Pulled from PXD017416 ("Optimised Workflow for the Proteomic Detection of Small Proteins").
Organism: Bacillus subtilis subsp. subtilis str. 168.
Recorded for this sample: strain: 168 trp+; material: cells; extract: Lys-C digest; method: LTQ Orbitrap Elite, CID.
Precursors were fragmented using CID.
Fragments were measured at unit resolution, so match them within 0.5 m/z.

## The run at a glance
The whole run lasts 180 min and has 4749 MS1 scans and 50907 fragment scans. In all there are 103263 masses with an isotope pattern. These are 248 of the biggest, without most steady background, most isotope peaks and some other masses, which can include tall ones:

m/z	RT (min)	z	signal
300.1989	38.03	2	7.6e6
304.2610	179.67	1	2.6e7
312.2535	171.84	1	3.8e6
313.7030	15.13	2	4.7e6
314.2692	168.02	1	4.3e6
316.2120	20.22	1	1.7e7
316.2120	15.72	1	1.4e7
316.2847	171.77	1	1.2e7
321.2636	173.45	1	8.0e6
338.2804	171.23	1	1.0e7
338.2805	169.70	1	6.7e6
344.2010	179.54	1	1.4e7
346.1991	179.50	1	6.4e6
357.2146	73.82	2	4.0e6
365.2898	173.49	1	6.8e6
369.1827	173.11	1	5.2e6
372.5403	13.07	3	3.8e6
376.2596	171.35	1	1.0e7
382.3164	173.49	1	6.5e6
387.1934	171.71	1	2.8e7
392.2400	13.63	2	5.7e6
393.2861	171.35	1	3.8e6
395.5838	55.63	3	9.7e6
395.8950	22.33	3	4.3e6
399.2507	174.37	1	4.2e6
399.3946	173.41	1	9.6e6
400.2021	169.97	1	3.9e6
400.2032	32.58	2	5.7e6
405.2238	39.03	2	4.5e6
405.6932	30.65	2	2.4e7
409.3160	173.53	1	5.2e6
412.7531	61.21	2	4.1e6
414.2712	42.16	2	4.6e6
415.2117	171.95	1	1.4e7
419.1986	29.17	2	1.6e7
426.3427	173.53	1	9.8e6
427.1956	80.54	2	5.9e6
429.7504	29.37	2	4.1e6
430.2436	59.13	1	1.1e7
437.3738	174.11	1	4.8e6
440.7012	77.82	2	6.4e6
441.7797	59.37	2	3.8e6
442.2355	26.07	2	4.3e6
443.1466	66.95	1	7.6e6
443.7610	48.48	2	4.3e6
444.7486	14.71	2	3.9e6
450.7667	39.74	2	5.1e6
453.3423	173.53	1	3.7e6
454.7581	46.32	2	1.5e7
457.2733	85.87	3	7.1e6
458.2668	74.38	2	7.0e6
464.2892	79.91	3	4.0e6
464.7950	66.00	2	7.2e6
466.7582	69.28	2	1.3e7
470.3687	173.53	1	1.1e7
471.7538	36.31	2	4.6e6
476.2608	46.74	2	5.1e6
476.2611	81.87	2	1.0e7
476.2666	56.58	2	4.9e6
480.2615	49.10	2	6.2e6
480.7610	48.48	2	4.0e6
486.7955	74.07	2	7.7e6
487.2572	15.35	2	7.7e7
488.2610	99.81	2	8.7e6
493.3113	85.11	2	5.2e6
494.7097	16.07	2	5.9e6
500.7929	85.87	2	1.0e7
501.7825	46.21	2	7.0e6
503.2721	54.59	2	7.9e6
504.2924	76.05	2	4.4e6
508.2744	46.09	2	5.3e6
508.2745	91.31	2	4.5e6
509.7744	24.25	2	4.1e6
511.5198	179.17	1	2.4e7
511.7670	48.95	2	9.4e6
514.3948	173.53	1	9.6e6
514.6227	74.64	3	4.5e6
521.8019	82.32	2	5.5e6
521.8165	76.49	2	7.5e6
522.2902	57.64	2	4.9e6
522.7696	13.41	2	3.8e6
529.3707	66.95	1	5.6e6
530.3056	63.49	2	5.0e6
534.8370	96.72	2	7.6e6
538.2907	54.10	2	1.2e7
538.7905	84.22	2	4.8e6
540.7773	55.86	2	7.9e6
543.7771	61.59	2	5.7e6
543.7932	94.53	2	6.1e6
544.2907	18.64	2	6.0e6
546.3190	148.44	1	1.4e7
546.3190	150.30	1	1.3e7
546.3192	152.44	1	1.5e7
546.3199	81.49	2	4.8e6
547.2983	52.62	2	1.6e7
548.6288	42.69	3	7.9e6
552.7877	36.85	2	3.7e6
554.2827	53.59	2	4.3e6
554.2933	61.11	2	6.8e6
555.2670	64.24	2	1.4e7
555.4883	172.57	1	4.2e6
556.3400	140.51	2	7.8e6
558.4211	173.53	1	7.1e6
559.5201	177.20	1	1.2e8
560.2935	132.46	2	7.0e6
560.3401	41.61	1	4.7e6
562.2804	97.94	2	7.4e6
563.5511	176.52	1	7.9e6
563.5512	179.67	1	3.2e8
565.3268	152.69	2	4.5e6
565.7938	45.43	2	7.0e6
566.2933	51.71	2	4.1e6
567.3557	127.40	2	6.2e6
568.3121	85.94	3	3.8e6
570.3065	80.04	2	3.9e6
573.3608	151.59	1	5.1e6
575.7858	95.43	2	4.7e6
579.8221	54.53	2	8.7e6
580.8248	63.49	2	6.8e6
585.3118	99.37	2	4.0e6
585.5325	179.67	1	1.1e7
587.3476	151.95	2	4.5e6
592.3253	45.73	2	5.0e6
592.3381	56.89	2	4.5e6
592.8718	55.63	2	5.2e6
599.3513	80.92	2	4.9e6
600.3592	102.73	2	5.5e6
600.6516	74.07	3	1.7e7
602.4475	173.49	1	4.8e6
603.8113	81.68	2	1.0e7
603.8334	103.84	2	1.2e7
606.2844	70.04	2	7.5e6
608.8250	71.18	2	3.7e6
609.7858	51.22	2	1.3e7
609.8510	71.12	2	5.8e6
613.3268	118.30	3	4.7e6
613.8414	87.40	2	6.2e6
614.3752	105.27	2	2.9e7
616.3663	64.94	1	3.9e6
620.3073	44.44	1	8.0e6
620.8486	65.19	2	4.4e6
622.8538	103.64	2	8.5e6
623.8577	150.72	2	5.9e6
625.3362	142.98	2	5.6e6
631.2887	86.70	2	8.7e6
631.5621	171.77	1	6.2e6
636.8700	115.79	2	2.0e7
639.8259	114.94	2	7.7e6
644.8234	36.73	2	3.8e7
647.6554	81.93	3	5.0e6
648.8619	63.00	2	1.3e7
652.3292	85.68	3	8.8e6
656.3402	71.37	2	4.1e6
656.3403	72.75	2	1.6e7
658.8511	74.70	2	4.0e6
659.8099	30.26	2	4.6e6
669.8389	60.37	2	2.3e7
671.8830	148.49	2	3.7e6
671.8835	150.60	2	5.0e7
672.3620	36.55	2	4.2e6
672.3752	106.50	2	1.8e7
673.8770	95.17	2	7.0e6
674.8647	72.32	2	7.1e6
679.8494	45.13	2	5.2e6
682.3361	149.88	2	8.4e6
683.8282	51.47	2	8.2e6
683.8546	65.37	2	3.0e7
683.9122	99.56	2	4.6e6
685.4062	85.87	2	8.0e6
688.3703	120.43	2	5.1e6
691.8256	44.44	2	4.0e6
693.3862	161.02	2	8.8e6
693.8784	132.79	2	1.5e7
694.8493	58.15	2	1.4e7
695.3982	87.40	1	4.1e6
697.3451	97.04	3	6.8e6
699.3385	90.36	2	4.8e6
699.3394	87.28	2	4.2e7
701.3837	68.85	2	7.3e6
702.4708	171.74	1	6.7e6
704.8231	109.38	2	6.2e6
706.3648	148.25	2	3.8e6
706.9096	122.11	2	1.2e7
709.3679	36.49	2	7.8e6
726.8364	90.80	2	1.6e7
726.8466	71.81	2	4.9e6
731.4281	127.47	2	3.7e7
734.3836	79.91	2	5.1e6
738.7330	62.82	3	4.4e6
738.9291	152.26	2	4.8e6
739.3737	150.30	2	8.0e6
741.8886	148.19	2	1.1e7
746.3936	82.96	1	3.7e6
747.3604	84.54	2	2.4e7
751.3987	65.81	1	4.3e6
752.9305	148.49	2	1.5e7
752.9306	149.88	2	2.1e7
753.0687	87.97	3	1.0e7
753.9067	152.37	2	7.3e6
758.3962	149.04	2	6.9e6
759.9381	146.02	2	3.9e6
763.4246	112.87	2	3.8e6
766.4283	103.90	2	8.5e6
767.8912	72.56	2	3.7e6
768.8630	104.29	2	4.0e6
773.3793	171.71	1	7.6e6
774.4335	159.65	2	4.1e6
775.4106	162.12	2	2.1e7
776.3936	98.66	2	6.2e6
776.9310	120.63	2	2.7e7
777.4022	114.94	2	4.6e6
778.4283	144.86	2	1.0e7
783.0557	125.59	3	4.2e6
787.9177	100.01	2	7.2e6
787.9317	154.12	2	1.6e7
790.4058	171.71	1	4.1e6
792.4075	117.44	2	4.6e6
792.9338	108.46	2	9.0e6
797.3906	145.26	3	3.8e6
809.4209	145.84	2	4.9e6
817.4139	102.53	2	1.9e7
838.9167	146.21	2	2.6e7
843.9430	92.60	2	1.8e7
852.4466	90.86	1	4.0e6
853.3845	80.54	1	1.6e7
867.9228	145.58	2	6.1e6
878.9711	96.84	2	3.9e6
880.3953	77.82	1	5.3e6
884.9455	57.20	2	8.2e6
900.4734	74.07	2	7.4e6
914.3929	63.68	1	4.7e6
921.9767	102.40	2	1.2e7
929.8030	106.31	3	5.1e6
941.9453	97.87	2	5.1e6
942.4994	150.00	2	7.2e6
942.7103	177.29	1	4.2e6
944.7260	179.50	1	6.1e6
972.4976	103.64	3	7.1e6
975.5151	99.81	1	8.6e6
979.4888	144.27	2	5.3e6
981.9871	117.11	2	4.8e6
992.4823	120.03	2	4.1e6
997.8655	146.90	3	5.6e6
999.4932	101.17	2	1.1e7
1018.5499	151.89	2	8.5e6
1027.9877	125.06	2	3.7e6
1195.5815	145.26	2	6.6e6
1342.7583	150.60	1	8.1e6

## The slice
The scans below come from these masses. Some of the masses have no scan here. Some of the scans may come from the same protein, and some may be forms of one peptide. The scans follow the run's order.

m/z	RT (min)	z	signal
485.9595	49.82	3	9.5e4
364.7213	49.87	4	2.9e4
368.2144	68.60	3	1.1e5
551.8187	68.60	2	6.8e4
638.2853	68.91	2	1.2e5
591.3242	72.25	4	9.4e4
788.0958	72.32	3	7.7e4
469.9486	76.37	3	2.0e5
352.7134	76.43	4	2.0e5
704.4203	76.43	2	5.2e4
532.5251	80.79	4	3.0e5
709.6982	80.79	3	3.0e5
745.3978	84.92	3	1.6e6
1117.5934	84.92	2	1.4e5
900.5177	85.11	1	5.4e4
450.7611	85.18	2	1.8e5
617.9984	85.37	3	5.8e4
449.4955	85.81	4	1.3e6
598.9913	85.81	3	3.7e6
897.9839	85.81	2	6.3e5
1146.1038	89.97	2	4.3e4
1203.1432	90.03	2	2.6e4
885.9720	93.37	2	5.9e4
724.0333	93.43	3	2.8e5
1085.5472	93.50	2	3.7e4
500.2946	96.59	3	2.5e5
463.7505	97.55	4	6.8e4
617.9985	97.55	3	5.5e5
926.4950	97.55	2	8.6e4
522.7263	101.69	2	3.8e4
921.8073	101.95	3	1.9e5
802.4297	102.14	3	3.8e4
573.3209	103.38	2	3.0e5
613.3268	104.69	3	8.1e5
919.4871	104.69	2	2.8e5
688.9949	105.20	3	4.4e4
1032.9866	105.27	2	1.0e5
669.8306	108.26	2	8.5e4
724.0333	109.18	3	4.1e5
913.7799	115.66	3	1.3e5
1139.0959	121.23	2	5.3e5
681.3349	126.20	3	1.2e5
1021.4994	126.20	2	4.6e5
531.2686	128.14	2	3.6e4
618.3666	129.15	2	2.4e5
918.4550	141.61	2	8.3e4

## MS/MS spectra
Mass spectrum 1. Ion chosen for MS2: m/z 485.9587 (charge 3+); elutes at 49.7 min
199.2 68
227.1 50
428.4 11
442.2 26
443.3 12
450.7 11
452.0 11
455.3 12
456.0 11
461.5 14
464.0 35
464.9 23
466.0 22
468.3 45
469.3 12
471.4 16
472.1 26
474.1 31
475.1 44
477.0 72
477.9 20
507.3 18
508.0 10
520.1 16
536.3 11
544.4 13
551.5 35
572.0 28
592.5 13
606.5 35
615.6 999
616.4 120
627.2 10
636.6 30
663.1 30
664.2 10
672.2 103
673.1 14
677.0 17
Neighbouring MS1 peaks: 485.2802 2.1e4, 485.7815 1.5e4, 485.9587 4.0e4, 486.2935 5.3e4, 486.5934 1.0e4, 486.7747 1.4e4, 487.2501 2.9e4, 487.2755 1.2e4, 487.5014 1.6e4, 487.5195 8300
ID: IISELREAGARIK
Conf.: 99%
Also possible: n/a
Ion assignments:
a2 199.2
b2 227.1
y10++ 572.0
y11++ 615.6
y12++ 672.2

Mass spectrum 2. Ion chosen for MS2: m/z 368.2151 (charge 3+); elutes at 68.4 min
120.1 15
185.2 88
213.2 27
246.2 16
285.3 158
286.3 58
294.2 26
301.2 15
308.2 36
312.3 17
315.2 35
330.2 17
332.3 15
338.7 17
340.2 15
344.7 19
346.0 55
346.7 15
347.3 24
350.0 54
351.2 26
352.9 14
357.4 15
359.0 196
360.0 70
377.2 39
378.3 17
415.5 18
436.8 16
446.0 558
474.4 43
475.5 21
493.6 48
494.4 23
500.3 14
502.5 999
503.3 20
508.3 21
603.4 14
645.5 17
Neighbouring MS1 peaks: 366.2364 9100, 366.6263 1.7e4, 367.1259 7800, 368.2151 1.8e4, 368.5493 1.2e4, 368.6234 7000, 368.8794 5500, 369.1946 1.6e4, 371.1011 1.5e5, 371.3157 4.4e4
ID: VLRMEDLVK
Conf.: 99%
Also possible: n/a
Ion assignments:
a2 or b3++ 185.2
b2 213.2
b5++ 315.2
y6-H2O++ or y3 359.0
y7++ 446.0
y4 474.4
y8++ 502.5

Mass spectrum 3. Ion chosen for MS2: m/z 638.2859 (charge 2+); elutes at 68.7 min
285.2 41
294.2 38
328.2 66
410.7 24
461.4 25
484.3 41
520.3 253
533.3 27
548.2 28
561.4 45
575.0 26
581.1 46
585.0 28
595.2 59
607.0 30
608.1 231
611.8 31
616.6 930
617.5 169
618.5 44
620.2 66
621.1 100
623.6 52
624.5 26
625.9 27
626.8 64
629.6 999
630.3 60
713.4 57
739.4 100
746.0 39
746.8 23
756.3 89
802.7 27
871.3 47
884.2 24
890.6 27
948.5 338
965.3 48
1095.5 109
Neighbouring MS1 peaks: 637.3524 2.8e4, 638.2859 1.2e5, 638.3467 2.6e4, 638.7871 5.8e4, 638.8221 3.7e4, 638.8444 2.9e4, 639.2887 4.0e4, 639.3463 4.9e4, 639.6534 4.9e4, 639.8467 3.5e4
ID: [+43.0058]-HFPDTDPEFK
Conf.: 40%
Also possible: n/a
Ion assignments:
y2 294.2
b2 328.2
y4 520.3
p-H2O++ 629.6
b6 756.3
y8 948.5
y9 1095.5

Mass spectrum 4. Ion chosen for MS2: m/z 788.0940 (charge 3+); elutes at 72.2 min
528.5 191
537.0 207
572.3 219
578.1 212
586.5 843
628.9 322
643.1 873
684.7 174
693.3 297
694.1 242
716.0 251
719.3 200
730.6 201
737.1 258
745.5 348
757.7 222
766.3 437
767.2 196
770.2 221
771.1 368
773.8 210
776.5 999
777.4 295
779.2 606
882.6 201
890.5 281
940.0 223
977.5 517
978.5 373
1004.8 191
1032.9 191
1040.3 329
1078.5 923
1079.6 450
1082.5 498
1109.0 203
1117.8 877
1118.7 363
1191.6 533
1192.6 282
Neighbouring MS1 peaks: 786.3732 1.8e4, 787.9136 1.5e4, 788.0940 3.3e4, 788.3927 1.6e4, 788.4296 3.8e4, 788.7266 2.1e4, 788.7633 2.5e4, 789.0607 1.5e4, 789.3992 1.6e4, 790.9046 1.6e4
ID: KAVIERFNNVLTSNGAEITGTK
Conf.: 99%
Also possible: n/a
Ion assignments:
b9++ 537.0
b10++ 586.5
b11++ 643.1
y7 719.3
b13++ 737.1
y21+++ 745.5
y8 776.5
y8 isotope 777.4
y9 890.5
y10 977.5
y10 isotope 978.5
y19++ 1032.9
y11 1078.5
y11 isotope 1079.6
y20++ 1082.5
b21++ or y21-H2O++ 1109.0
y21++ 1117.8
y12 1191.6
y12 isotope 1192.6

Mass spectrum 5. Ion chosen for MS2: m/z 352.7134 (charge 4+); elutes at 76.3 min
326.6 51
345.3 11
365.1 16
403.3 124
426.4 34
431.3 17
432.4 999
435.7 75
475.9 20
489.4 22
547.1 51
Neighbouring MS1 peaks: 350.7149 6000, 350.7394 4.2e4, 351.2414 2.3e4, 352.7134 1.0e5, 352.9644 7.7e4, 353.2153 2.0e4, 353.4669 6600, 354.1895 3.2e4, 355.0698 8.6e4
ID: ISDDIIRHIVVK
Conf.: 99%
Also possible: n/a
Ion assignments:
y8+++ 326.6
y10+++ 403.3
y11+++ 432.4
y8++ 489.4
y9++ 547.1

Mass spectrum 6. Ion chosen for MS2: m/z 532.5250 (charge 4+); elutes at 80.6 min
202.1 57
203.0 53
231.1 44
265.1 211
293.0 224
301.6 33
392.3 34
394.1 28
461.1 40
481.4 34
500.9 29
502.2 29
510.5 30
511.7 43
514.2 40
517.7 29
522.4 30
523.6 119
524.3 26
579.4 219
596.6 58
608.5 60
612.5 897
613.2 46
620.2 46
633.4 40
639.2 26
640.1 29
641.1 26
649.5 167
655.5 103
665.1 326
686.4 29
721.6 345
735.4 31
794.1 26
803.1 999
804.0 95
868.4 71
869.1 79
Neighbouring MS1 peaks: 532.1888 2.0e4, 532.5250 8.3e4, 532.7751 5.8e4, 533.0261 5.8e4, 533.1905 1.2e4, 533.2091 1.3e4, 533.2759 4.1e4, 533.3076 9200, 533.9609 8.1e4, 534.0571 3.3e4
ID: YEVMYIIRPNIDEESKK
Conf.: 99%
Also possible: n/a
Ion assignments:
a2 265.1
b2 293.0
b3 392.3
y14+++ 579.4
y10++ 608.5
y15+++ 612.5
y5 620.2
y16-H2O+++ 649.5
y11++ 665.1
b5 686.4
y12++ 721.6
y6 735.4
y13++ 803.1
y14++ 868.4

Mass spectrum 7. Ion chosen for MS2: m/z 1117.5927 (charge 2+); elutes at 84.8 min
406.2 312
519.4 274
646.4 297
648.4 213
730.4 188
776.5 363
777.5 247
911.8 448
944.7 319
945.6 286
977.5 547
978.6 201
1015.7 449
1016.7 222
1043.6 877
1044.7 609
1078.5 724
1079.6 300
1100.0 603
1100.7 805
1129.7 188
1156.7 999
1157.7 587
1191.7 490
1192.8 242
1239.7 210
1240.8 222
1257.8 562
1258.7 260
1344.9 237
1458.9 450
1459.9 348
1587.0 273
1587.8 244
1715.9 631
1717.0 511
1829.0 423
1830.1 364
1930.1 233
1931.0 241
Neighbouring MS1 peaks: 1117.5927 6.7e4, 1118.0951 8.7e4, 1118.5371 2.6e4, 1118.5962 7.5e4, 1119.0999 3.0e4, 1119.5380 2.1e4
Compared with scan 4, the neutral mass is about 128.09 Da lighter. Recurring here: scan 4's y8, y10, y11 and y12.
ID: AVIERFNNVLTSNGAEITGTK
Conf.: 99%
Also possible: n/a
Ion assignments:
y4 406.2
y5 519.4
y6 648.4
y8 776.5
y17++ 911.8
b8 944.7
y10 977.5
y10 isotope 978.6
a9 1015.7
b9 1043.6
b9 isotope 1044.7
y11 1078.5
y11 isotope 1079.6
b10 1156.7
b10 isotope 1157.7
y12 1191.7
y12 isotope 1192.8
b11-H2O 1239.7
b11-NH3 1240.8
b11 1257.8
b11 isotope 1258.7
b12 1344.9
b13 1458.9
b13 isotope 1459.9
b15 1587.0
b15 isotope 1587.8
b16 1715.9
b16 isotope 1717.0
b17 1829.0
b17 isotope 1830.1
b18 1930.1
b18 isotope 1931.0

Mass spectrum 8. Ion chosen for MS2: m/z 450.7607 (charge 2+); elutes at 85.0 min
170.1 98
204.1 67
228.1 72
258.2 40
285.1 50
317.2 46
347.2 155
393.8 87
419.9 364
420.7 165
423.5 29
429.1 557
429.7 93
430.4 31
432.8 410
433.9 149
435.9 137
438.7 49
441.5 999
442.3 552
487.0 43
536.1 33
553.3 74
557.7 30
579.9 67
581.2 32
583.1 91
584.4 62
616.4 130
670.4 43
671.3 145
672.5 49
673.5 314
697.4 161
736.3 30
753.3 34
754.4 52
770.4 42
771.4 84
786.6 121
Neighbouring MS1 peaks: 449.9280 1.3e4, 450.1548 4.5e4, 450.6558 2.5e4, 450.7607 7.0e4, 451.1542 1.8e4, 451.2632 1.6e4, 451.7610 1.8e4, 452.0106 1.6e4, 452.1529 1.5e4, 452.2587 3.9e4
ID: [+43.0058]-ALGGEIIGK
Conf.: 85%
Also possible: n/a
Ion assignments:
y2 204.1
b2 228.1
b3 285.1
y3 317.2
y8++ 393.8
y4 430.4
p-H2O++ 441.5
b6 584.4
y6 616.4
y7 673.5
b7 697.4
b8 754.4
y8 786.6

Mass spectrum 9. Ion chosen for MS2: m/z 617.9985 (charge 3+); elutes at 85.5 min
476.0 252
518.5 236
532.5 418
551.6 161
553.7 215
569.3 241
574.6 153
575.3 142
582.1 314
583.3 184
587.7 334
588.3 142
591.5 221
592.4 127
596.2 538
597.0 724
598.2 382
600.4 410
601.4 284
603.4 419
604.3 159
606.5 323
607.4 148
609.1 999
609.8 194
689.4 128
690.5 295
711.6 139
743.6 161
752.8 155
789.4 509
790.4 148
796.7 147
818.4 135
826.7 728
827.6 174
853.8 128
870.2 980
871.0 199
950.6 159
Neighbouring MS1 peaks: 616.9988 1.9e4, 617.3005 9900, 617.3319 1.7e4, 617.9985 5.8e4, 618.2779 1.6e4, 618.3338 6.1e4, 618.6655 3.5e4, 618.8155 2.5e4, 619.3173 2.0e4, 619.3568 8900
ID: ISDDIIRHIVVKE[+57.0215]EE
Conf.: 20%
Also possible: ISDDIIRHIVVKEE[+57.0215]E (confidence 20%); ISDDIIRHIVVKEEE[+57.0215] (confidence 15%); ISDDIIRHIVVK[+57.0215]EEE (confidence 15%)
Too few site-determining ions to place the modification firmly.
Ion assignments (first sequence):
b8++ 476.0
b9++ 532.5
y13+++ 551.6
b10++ 582.1
y4 591.5
y5 690.5
y11++ 711.6
y6 789.4
y6 isotope 790.4
y13++ 826.7
y14++ 870.2
b8 950.6

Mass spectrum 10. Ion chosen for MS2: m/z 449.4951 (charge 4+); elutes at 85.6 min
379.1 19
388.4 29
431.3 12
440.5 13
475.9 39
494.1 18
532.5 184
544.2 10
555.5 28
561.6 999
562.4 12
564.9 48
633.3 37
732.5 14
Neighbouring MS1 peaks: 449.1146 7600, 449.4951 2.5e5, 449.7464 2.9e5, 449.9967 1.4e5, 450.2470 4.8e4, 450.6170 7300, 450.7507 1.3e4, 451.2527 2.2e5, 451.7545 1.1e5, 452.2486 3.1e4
ID: ISDDIIRHIVVKEEE
Conf.: 99%
Also possible: n/a
Ion assignments:
b8++ 475.9
b9++ or y13+++ 532.5
y14+++ 561.6
y5 633.3

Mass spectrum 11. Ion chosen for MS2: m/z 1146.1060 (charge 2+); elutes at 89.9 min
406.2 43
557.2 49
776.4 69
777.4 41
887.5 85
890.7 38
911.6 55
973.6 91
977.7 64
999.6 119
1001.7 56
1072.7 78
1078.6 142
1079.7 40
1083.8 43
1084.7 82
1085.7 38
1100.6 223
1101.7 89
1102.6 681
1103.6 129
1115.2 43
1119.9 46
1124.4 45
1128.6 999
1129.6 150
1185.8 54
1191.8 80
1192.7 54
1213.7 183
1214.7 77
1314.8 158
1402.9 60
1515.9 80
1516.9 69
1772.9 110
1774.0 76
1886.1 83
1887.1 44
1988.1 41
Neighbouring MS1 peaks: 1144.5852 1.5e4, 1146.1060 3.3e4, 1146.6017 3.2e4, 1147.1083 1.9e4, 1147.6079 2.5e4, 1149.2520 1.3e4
Compared with scan 7, the neutral mass is about 57.03 Da heavier. The peaks in common include scan 7's y8, y10, y11, y12 and y17++. Moved by the same mass: scan 7's b8 to 1001.7, b9 to 1100.6, b10 to 1213.7, b11 to 1314.8, b13 to 1515.9.
ID: [+57.0215]-AVIERFNNVLTSNGAEITGTK
Conf.: 60%
Also possible: n/a
Ion assignments:
y8 776.4
y8 isotope 777.4
b7 887.5
y9 890.7
y17++ 911.6
a8 973.6
y10 977.7
b8 1001.7
a9 1072.7
y11 1078.6
y11 isotope 1079.7
b9-NH3 1083.8
b9 1100.6
b9 isotope 1101.7
a10 1185.8
y12 1191.8
y12 isotope 1192.7
b10 1213.7
b10 isotope 1214.7
b11 1314.8
b13 1515.9
b13 isotope 1516.9
b16 1772.9
b16 isotope 1774.0
b17 1886.1
b17 isotope 1887.1

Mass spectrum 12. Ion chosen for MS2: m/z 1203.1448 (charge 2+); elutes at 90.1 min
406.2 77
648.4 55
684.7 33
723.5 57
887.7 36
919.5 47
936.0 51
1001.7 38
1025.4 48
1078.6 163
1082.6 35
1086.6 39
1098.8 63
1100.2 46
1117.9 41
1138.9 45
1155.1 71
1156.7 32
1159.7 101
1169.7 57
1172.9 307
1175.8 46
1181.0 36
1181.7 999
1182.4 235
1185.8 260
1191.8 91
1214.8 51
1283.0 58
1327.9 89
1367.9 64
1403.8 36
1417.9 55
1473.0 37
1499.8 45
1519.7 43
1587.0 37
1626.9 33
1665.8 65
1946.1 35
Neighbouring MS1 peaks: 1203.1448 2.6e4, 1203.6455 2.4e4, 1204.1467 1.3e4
ID: [+43.0058]-KAVIERFNNVLTSNGAEITGTK
Conf.: 25%
Also possible: K[+43.0058]AVIERFNNVLTSNGAEITGTK (confidence 15%)
Too few site-determining ions to place the modification firmly.
Ion assignments (first sequence):
y4 406.2
y6 648.4
b6-NH3 723.5
b7 887.7
b8 1001.7
y11 1078.6
b9-NH3 1098.8
y21++ 1117.9
y12 1191.8
b10 1214.8
b11 1327.9
y16 1665.8

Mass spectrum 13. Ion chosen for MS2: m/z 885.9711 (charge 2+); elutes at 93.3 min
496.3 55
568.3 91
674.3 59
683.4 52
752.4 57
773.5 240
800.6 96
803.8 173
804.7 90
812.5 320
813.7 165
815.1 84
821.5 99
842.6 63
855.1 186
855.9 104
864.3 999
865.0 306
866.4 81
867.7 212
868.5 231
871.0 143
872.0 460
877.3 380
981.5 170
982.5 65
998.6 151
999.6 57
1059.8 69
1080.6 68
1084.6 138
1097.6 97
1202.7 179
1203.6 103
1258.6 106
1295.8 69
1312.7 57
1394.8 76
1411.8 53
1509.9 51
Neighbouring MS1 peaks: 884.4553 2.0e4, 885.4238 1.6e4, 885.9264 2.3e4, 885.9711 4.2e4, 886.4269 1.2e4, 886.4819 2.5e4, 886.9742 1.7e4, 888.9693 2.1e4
ID: [+43.0058]-RIAEGLEADVSQVNVK
Conf.: 30%
Also possible: n/a
Ion assignments:
b4-NH3 496.3
y6 674.3
b6 683.4
y7 773.5
b7 812.5
b7 isotope 813.7
b8-NH3 866.4
p-H2O++ 877.3
b9-NH3 981.5
b9-NH3 isotope 982.5
b9 998.6
b9 isotope 999.6
b10-NH3 1080.6
b10 1097.6
y12 1258.6
b12-NH3 1295.8
b12 1312.7
b13-NH3 1394.8
b13 1411.8

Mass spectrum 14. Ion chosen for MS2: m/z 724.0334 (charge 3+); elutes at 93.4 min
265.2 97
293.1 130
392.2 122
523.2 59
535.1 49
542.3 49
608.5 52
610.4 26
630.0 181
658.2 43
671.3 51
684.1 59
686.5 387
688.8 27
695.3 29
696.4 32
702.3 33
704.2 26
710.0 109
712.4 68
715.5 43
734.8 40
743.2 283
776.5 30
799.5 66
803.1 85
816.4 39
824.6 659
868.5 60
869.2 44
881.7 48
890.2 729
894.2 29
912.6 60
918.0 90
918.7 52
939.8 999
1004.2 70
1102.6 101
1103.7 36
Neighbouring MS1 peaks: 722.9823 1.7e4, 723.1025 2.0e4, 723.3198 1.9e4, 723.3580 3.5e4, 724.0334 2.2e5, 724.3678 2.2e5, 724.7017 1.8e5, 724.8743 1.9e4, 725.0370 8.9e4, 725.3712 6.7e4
Relative to scan 6, the neutral mass is about 43.01 Da heavier. Shared peaks include that scan's b2 and b3. Shifted by that mass, divided by the ion's charge: scan 6's y10++ to 630.0, y11++ to 686.5, y12++ to 743.2, y13++ to 824.6, y14++ to 890.2.
ID: YEVMYIIRPNIDEESK[+43.0058]K
Conf.: 60%
Also possible: YEVMYIIRPNIDEESKK[+43.0058] (confidence 5%)
Too few site-determining ions to place the modification firmly.
Ion assignments (first sequence):
a2 265.2
b2 293.1
b3 392.2
b4 523.2
b8++ 535.1
y10++ 630.0
y11++ 686.5
y12++ 743.2
b6 799.5
y13++ 824.6
y14++ 890.2
b7 912.6
b15-H2O++ 918.0
y15++ 939.8
y9 1102.6
y9 isotope 1103.7

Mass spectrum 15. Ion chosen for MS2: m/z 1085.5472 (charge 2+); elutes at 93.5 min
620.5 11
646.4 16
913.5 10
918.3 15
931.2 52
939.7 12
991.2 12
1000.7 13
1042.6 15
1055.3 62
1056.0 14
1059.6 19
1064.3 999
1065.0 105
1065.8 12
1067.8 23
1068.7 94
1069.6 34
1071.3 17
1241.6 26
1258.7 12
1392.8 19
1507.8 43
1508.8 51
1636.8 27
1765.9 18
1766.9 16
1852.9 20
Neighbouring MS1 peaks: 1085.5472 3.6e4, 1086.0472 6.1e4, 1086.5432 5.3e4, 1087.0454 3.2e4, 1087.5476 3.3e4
ID: YEVMYIIRPNIDEESK[+43.0058]K
Conf.: 85%
Also possible: n/a
Ion assignments:
b8 1068.7
b8 isotope 1069.6
y10-NH3 1241.6
b11 1392.8
b12 1507.8
b13 1636.8
b14 1765.9
b14 isotope 1766.9
b15 1852.9

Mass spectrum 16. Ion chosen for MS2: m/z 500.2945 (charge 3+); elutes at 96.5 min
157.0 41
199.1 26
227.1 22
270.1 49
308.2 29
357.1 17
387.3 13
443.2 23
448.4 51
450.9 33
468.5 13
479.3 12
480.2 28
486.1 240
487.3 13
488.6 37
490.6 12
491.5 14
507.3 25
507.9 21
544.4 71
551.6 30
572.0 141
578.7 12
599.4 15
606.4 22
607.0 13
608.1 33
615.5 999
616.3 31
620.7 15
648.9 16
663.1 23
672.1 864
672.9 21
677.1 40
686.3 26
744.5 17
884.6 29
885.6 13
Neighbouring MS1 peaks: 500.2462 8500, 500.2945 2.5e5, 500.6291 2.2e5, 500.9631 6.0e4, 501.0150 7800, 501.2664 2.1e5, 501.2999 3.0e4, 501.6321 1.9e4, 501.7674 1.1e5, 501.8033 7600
Relative to scan 1, this peptide measures about 43.01 Da heavier. Shared peaks include scan 1's y10++ and y12++. Shifted by that mass: scan 1's b2 to 270.1.
ID: [+43.0058]-IISELREAGARIK
Conf.: 90%
Also possible: n/a
Ion assignments:
b1 157.0
b2 270.1
y6++ 308.2
y12+++ 448.4
y8++ 450.9
b4 486.1
y5 544.4
y10++ 572.0
y11-H2O++ 606.4
y11++ or y6 615.5
y12++ 672.1
b12++ 677.1
y7 744.5
b7 884.6
b7 isotope 885.6

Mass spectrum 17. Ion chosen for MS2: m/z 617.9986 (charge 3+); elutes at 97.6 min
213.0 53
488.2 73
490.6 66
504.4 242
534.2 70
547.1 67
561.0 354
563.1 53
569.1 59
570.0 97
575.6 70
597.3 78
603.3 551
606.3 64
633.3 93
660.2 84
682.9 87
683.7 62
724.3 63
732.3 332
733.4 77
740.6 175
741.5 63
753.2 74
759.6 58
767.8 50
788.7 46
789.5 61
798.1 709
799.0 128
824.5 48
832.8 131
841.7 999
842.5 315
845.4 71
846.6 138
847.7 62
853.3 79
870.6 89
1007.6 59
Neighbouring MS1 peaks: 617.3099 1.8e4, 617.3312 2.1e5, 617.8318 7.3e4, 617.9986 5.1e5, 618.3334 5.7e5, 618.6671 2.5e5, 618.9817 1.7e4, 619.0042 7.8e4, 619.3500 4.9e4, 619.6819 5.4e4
ID: [+57.0215]-ISDDIIRHIVVKEEE
Conf.: 85%
Also possible: n/a
Ion assignments:
b4 488.2
b8++ 504.4
y4 534.2
b9++ 561.0
y9++ 570.0
y5 633.3
b11++ 660.2
y11++ 682.9
y6 732.3
y6 isotope 733.4
y12++ 740.6
y13++ 798.1
y14-H2O++ or y14-NH3++ 832.8
y14++ 841.7
y7 845.4
b7 870.6
b8 1007.6

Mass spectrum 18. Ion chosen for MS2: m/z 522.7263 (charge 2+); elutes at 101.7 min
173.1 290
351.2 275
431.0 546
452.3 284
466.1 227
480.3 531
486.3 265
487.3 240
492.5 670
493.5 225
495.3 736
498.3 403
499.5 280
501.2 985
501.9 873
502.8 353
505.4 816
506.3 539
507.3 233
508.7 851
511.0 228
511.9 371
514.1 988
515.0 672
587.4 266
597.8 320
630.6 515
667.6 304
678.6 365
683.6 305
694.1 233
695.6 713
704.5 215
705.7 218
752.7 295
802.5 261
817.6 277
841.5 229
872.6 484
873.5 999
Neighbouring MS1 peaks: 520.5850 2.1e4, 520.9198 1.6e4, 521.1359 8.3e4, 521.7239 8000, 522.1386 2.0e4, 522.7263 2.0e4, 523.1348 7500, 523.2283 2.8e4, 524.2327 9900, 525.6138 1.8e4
ID: [+43.0058]-EAGDMFFGK
Conf.: 30%
Also possible: n/a
Ion assignments:
b1 173.1
y3 351.2
y4 498.3
p-H2O++ 514.1
b6 694.1
b7 841.5
y8 872.6

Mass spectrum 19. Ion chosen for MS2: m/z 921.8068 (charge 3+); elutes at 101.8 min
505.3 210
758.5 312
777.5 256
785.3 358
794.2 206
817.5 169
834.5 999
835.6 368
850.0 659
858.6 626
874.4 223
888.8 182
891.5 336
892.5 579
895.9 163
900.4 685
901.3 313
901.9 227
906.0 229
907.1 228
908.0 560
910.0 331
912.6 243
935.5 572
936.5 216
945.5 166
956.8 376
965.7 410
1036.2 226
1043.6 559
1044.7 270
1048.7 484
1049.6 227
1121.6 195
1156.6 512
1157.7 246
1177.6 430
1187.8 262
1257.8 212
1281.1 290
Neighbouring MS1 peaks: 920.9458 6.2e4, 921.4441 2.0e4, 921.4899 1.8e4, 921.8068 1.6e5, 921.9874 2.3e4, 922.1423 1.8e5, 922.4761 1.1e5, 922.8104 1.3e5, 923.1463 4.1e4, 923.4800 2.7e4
Against scan 7, this peptide measures about 529.23 Da heavier. The peaks in common include that scan's b9, b10 and b11. Moved by the same mass: that scan's y4 to 935.5 (y8 here), y5 to 1048.7 (y9 here), y6 to 1177.6 (y10 here).
ID: AVIERFNNVLTSNGAEITGTK[+43.0058]DWGK
Conf.: 90%
Also possible: n/a
Ion assignments:
y4 505.3
b14++ 758.5
y6 777.5
b15++ 794.2
y7-NH3 817.5
y7 834.5
y7 isotope 835.6
b16++ 858.6
b17-H2O++ 906.0
y8 935.5
y8 isotope 936.5
b18++ 965.7
b9 1043.6
y9 1048.7
y9 isotope 1049.6
b10 1156.6
b10 isotope 1157.7
y10 1177.6
b22++ 1187.8
b11 1257.8
b23++ 1281.1

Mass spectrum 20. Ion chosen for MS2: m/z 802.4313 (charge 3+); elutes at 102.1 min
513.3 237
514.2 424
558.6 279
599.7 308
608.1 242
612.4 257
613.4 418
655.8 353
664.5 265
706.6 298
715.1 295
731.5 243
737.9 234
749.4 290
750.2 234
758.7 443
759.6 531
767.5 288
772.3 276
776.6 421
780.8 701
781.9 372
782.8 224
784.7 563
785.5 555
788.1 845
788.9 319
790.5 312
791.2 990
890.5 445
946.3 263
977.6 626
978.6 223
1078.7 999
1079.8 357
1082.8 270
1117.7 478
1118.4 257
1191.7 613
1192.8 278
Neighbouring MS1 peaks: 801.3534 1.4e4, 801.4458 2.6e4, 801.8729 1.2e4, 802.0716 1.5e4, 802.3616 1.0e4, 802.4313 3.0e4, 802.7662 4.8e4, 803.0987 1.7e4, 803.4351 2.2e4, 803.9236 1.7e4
ID: [+43.0058]-KAVIERFNNVLTSNGAEITGTK
Conf.: 35%
Also possible: n/a
Ion assignments:
b9++ 558.6
b10++ or y17+++ 608.1
b11++ 664.5
b12++ 715.1
b13++ 758.7
y8 776.6
y9 890.5
y10 977.6
y10 isotope 978.6
y11 1078.7
y21++ 1117.7
y12 1191.7
y12 isotope 1192.8

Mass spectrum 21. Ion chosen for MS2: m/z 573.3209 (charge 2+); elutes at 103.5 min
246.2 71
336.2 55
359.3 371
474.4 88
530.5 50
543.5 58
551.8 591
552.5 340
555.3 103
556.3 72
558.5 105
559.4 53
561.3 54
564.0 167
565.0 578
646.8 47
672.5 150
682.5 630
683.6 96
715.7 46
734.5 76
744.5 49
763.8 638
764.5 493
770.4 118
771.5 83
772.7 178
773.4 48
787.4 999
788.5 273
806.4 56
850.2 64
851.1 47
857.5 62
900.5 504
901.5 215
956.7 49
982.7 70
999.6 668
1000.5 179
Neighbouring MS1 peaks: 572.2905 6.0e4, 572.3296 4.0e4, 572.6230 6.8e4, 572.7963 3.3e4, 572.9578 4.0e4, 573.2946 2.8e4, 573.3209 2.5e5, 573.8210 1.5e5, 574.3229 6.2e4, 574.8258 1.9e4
ID: [+43.0058]-VLRMEDLVK
Conf.: 70%
Also possible: n/a
Ion assignments:
y2 246.2
y3 359.3
y4 474.4
b4 543.5
b5 672.5
y6 734.5
b6-NH3 770.4
b6 787.4
b6 isotope 788.5
b7 900.5
b7 isotope 901.5
b8 999.6
b8 isotope 1000.5

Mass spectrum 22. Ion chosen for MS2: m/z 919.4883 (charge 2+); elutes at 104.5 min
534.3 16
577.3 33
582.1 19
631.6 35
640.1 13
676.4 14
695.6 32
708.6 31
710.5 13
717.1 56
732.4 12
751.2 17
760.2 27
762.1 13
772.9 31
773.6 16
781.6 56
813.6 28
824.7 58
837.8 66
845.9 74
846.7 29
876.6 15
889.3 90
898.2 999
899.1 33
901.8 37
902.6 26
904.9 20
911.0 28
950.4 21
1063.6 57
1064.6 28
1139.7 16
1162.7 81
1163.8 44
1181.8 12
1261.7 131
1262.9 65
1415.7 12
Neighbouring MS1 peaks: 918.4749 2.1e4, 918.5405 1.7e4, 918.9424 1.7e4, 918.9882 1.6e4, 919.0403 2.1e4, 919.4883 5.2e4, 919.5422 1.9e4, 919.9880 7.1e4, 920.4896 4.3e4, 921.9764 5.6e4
ID: ISDDIIRHIVVK[+43.0058]EEE
Conf.: 90%
Also possible: n/a
Ion assignments:
y4 577.3
y5 676.4
b7 813.6
b14++ 845.9
b8 950.4
b9 1063.6
b9 isotope 1064.6
b10 1162.7
b10 isotope 1163.8
b11 1261.7
b11 isotope 1262.9

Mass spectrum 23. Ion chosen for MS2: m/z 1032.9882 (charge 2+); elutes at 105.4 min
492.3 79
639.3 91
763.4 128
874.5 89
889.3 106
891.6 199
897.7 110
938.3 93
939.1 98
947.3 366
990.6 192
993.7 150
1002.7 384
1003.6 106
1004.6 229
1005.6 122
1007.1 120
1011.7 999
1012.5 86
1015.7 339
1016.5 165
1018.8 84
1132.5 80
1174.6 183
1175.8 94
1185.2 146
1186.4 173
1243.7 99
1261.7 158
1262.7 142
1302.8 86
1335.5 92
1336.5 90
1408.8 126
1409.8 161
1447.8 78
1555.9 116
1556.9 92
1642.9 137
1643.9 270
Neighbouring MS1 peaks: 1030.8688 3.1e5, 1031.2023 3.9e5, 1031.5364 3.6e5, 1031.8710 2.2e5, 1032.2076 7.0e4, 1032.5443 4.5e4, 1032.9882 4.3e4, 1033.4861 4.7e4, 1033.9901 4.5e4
ID: [+43.0058]-EHLSFFEQLQNSQSEAK
Conf.: 85%
Also possible: n/a
Ion assignments:
b4-H2O 492.3
b5-H2O 639.3
y7 763.4
y8-NH3 874.5
y8 891.6
y16++ 947.3
y9 1004.6
y9 isotope 1005.6
y10 1132.5
b9 1174.6
b9 isotope 1175.8
y11-H2O 1243.7
y11 1261.7
y11 isotope 1262.7
b10 1302.8
y12 1408.8
y13 1555.9
y13 isotope 1556.9
y14 1642.9

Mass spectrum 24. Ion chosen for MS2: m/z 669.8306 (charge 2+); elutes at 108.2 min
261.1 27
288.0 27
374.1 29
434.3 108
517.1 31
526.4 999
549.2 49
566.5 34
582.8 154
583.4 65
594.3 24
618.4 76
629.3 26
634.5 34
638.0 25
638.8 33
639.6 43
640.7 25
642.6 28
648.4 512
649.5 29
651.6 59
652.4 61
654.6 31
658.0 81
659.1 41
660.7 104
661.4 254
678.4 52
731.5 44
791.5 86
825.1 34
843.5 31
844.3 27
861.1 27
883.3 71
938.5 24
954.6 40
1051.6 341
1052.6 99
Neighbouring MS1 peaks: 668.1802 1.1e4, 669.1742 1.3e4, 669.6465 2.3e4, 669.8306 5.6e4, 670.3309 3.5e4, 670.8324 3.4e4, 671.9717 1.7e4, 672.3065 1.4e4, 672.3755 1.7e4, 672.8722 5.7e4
ID: [+43.0058]-MLPYIEDMRK
Conf.: 90%
Also possible: n/a
Ion assignments:
b2 288.0
y3 434.3
y8++ 526.4
y4 549.2
y9++ 582.8
p-H2O++ 660.7
b5 661.4
y5 678.4
y6 791.5
y7 954.6
y8 1051.6
y8 isotope 1052.6

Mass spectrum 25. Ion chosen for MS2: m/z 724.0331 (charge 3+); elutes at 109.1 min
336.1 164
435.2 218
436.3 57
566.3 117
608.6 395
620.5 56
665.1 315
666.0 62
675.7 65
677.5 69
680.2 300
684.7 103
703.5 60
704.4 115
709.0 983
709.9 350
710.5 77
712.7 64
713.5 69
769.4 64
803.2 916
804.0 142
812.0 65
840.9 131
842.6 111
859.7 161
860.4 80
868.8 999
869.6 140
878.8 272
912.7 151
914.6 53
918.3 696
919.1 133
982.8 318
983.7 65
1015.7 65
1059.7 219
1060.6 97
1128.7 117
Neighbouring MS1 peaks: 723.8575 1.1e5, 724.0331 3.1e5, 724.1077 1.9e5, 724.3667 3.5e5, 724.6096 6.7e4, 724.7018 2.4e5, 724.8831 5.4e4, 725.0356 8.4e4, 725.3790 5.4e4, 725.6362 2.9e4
Against scan 6, the neutral mass is about 43.01 Da heavier. Shared peaks include scan 6's y5, y10++, y11++, y13++ and y14++. Moved by the same mass: scan 6's b2 to 336.1, b3 to 435.2.
ID: [+43.0058]-YEVMYIIRPNIDEESKK
Conf.: 85%
Also possible: n/a
Ion assignments:
b2 336.1
b3 435.2
b3 isotope 436.3
b4 566.3
y10++ 608.6
y5 620.5
y11++ 665.1
y13++ 803.2
b13++ 840.9
b6 842.6
y14++ 868.8
y15++ 918.3
y16++ 982.8
y9 1059.7
y9 isotope 1060.6

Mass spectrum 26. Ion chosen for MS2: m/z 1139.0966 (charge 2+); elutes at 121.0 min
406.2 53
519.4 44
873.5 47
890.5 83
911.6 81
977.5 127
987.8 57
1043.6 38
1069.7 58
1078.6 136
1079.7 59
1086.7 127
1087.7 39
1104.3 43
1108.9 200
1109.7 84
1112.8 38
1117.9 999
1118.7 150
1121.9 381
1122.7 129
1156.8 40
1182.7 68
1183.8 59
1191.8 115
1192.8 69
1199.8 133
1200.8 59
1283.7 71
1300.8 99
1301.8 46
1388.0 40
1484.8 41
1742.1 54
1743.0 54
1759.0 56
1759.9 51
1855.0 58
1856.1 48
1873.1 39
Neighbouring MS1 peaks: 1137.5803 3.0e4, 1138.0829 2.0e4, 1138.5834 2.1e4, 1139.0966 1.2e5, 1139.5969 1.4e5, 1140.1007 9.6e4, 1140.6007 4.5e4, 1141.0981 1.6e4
ID: [+43.0058]-AVIERFNNVLTSNGAEITGTK
Conf.: 35%
Also possible: n/a
Ion assignments:
y5 519.4
y9 890.5
y17++ 911.6
y10 977.5
b9-NH3 1069.7
y11 1078.6
y11 isotope 1079.7
b9 1086.7
b9 isotope 1087.7
b10-NH3 1182.7
b10-NH3 isotope 1183.8
y12 1191.8
y12 isotope 1192.8
b10 1199.8
b10 isotope 1200.8
b11-NH3 1283.7
b11 1300.8
b11 isotope 1301.8
b12 1388.0
b13-NH3 1484.8
b16-NH3 1742.1
b16-NH3 isotope 1743.0
b16 1759.0
b16 isotope 1759.9
b17-NH3 1855.0
b17-NH3 isotope 1856.1

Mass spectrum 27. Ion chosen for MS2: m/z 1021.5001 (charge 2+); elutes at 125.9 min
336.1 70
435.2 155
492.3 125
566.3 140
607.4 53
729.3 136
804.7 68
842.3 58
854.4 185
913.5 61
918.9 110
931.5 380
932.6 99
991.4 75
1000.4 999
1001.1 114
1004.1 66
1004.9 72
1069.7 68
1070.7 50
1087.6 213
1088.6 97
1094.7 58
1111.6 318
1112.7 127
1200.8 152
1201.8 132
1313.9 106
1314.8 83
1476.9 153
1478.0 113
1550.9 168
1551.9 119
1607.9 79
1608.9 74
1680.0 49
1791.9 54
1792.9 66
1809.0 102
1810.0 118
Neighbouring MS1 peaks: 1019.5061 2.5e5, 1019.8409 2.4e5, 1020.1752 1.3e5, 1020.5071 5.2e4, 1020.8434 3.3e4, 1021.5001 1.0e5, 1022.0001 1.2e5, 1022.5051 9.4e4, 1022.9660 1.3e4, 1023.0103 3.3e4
Relative to scan 25, the neutral mass is about 128.09 Da lighter. Recurring here: that scan's b2, b3, b4 and b6. Moved by the same mass, divided by the ion's charge: that scan's y5 to 492.3 (y4 here), y9 to 931.5 (y8 here), y14++ to 804.7 (y13++ here), y15++ to 854.4 (y14++ here), y16++ to 918.9 (y15++ here).
ID: [+43.0058]-YEVMYIIRPNIDEESK
Conf.: 90%
Also possible: n/a
Ion assignments:
b2 336.1
b3 435.2
y4 492.3
b4 566.3
y5 607.4
b5 729.3
y13++ 804.7
b6 842.3
y14++ 854.4
y8-H2O 913.5
y15++ 918.9
y8 931.5
y8 isotope 932.6
y9-H2O 1069.7
y9 1087.6
y9 isotope 1088.6
b8-NH3 1094.7
b8 1111.6
b8 isotope 1112.7
y10 1200.8
y10 isotope 1201.8
y11 1313.9
y11 isotope 1314.8
y12 1476.9
y12 isotope 1478.0
b12 1550.9
b12 isotope 1551.9
y13 1607.9
y13 isotope 1608.9
b13 1680.0
b14-NH3 1791.9
b14-NH3 isotope 1792.9
b14 1809.0
b14 isotope 1810.0

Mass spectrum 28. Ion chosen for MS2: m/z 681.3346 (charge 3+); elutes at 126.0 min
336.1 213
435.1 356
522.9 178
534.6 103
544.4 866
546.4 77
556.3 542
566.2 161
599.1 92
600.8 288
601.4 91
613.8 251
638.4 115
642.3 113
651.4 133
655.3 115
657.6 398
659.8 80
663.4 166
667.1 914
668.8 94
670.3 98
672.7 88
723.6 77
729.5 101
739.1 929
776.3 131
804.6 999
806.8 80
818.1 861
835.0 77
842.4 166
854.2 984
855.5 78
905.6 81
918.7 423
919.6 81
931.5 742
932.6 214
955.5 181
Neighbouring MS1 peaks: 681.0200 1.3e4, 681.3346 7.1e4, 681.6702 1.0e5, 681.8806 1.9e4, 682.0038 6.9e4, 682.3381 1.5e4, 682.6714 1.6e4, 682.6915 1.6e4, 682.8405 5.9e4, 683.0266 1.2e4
The same neutral mass as scan 27, in a different charge state and at about the same time. The peaks in common include scan 27's b2, b3, b4, b6, y8, y13++, y14++ and y15++.
ID: [+43.0058]-YEVMYIIRPNIDEESK
Conf.: 90%
Also possible: n/a
Ion assignments:
b2 336.1
b3 435.1
y9++ 544.4
b8++ 556.3
b4 566.2
y10++ 600.8
y11++ 657.6
y12++ 739.1
b12++ 776.3
y13++ 804.6
b6 842.4
y14++ 854.2
y15++ 918.7
y8 931.5
y8 isotope 932.6
b7 955.5

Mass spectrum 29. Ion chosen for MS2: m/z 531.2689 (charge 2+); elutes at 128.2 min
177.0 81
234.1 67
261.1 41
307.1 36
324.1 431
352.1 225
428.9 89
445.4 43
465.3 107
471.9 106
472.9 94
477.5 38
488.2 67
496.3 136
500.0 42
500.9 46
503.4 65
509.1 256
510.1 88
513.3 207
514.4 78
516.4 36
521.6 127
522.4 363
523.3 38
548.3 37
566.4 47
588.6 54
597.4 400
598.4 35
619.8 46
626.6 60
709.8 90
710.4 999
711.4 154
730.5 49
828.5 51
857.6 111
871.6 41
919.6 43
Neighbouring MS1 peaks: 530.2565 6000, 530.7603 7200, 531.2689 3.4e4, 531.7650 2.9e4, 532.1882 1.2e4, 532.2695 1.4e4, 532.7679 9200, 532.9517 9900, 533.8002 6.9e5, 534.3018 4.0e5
ID: [+57.0215]-FFLTFDSK
Conf.: 85%
Also possible: n/a
Ion assignments:
a1 177.0
y2 234.1
a2 324.1
b2 352.1
b3 465.3
y4 496.3
p-H2O++ 522.4
b4-H2O 548.3
b4 566.4
y5 597.4
y5 isotope 598.4
y6 710.4
y6 isotope 711.4
b6 828.5
y7 857.6

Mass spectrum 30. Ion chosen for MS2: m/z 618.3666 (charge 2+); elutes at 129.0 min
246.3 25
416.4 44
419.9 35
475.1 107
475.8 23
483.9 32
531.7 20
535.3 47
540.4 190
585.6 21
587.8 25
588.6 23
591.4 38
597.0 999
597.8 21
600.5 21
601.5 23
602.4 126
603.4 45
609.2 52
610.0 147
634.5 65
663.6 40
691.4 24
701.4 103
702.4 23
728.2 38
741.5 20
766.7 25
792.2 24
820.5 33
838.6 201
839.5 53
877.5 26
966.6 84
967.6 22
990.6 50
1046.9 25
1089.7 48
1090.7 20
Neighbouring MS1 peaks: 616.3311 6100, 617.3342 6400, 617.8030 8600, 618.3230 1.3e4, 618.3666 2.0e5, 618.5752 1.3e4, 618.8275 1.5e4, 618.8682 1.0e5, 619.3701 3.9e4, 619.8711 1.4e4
ID: [+43.0058]-LLQHVWGIVK
Conf.: 85%
Also possible: n/a
Ion assignments:
y2 246.3
y4 416.4
y7++ 419.9
y8++ 483.9
b4 535.3
y9++ 540.4
y5 602.4
y5 isotope 603.4
b5 634.5
y6 701.4
y6 isotope 702.4
b6 820.5
y7 838.6
y7 isotope 839.5
b7 877.5
y8 966.6
y8 isotope 967.6
b8 990.6
b9 1089.7
b9 isotope 1090.7

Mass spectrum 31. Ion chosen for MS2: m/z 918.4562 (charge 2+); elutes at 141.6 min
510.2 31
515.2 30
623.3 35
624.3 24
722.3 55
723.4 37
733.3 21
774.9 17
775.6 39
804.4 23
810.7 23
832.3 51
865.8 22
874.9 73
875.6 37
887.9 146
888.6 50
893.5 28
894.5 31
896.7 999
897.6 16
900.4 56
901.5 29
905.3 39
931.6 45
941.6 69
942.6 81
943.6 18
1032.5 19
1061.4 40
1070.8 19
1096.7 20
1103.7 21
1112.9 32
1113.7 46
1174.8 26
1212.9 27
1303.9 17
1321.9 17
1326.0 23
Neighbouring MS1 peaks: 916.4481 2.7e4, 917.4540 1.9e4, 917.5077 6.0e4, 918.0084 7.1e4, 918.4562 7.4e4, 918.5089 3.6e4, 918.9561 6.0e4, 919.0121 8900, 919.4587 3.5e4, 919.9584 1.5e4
ID: [+43.0058]-GDDAIFAATGVTDGELLK
Conf.: 35%
Also possible: n/a
Ion assignments:
b5 515.2
b7 733.3
y7 775.6
b8 804.4
b9 905.3
y9 931.6
b11 1061.4
y11 1103.7
y12 1174.8
y13-H2O 1303.9

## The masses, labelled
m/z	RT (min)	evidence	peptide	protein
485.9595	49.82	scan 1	IISELREAGARIK	glpX
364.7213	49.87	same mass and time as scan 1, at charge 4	IISELREAGARIK	glpX
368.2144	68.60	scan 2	VLRMEDLVK	glpX
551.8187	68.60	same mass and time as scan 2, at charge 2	VLRMEDLVK	glpX
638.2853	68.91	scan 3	[+43.0058]-HFPDTDPEFK (only a guess)	ispF, if the peptide is right
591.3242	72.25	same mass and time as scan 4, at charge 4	KAVIERFNNVLTSNGAEITGTK	rpsF
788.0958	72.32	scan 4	KAVIERFNNVLTSNGAEITGTK	rpsF
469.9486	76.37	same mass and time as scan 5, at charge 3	ISDDIIRHIVVK	rpsF
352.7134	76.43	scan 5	ISDDIIRHIVVK	rpsF
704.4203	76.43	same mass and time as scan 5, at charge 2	ISDDIIRHIVVK	rpsF
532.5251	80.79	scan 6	YEVMYIIRPNIDEESKK	rpsF
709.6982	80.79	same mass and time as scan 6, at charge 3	YEVMYIIRPNIDEESKK	rpsF
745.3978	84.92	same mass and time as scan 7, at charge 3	AVIERFNNVLTSNGAEITGTK	rpsF
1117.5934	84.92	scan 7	AVIERFNNVLTSNGAEITGTK	rpsF
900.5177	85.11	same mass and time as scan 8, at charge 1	[+43.0058]-ALGGEIIGK	glpX
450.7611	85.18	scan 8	[+43.0058]-ALGGEIIGK	glpX
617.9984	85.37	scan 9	ISDDIIRHIVVKE[+57.0215]EE (only a guess)	rpsF, if the peptide is right
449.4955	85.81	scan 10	ISDDIIRHIVVKEEE	rpsF
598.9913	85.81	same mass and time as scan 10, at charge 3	ISDDIIRHIVVKEEE	rpsF
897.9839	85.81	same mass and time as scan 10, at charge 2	ISDDIIRHIVVKEEE	rpsF
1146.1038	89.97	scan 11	[+57.0215]-AVIERFNNVLTSNGAEITGTK (uncertain)	rpsF, if the peptide is right
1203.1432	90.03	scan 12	[+43.0058]-KAVIERFNNVLTSNGAEITGTK (only a guess)	rpsF, if the peptide is right
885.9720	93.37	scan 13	[+43.0058]-RIAEGLEADVSQVNVK (only a guess)	ispF, if the peptide is right
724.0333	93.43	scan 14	YEVMYIIRPNIDEESK[+43.0058]K (uncertain)	rpsF, if the peptide is right
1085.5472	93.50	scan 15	YEVMYIIRPNIDEESK[+43.0058]K	rpsF
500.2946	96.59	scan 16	[+43.0058]-IISELREAGARIK	glpX
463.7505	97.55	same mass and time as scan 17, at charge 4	[+57.0215]-ISDDIIRHIVVKEEE	rpsF
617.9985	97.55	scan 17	[+57.0215]-ISDDIIRHIVVKEEE	rpsF
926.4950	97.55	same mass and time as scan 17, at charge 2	[+57.0215]-ISDDIIRHIVVKEEE	rpsF
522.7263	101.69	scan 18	[+43.0058]-EAGDMFFGK (only a guess)	ctaC, if the peptide is right
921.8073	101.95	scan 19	AVIERFNNVLTSNGAEITGTK[+43.0058]DWGK	rpsF
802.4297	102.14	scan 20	[+43.0058]-KAVIERFNNVLTSNGAEITGTK (only a guess)	rpsF, if the peptide is right
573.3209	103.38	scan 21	[+43.0058]-VLRMEDLVK (uncertain)	glpX, if the peptide is right
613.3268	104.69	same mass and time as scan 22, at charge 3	ISDDIIRHIVVK[+43.0058]EEE	rpsF
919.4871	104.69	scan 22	ISDDIIRHIVVK[+43.0058]EEE	rpsF
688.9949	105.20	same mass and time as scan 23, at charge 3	[+43.0058]-EHLSFFEQLQNSQSEAK	ywpF
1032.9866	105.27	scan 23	[+43.0058]-EHLSFFEQLQNSQSEAK	ywpF
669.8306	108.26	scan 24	[+43.0058]-MLPYIEDMRK	ispF
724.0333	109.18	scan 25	[+43.0058]-YEVMYIIRPNIDEESKK	rpsF
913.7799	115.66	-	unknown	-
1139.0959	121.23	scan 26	[+43.0058]-AVIERFNNVLTSNGAEITGTK (only a guess)	rpsF, if the peptide is right
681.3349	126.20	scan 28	[+43.0058]-YEVMYIIRPNIDEESK	rpsF
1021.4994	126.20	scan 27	[+43.0058]-YEVMYIIRPNIDEESK	rpsF
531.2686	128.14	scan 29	[+57.0215]-FFLTFDSK	ctaC
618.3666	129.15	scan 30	[+43.0058]-LLQHVWGIVK	ispF
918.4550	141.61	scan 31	[+43.0058]-GDDAIFAATGVTDGELLK (only a guess)	glpX, if the peptide is right

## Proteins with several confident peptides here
- Scans 1, 2, 8 and 16: 3 peptides of Fructose-1,6-bisphosphatase class 2 (glpX, Q03224). These scans cover residues 170-182, 223-231 and 253-261 of its 321 residues. Scans 21 and 31 may belong here too.
- Scans 4, 5, 6, 7, 10, 15, 17, 19, 22, 25, 27 and 28: 7 peptides of Small ribosomal subunit protein bS6 (rpsF, P21468). These scans cover residues 4-45 and 81-95 of its 95 residues. Scans 9, 11, 12, 14, 20 and 26 may belong here too.
- Scans 24 and 30: 2 peptides of 2-C-methyl-D-erythritol 2,4-cyclodiphosphate synthase (ispF, Q06756). These scans cover residues 77-86 and 106-115 of its 158 residues. Scans 3 and 13 may belong here too.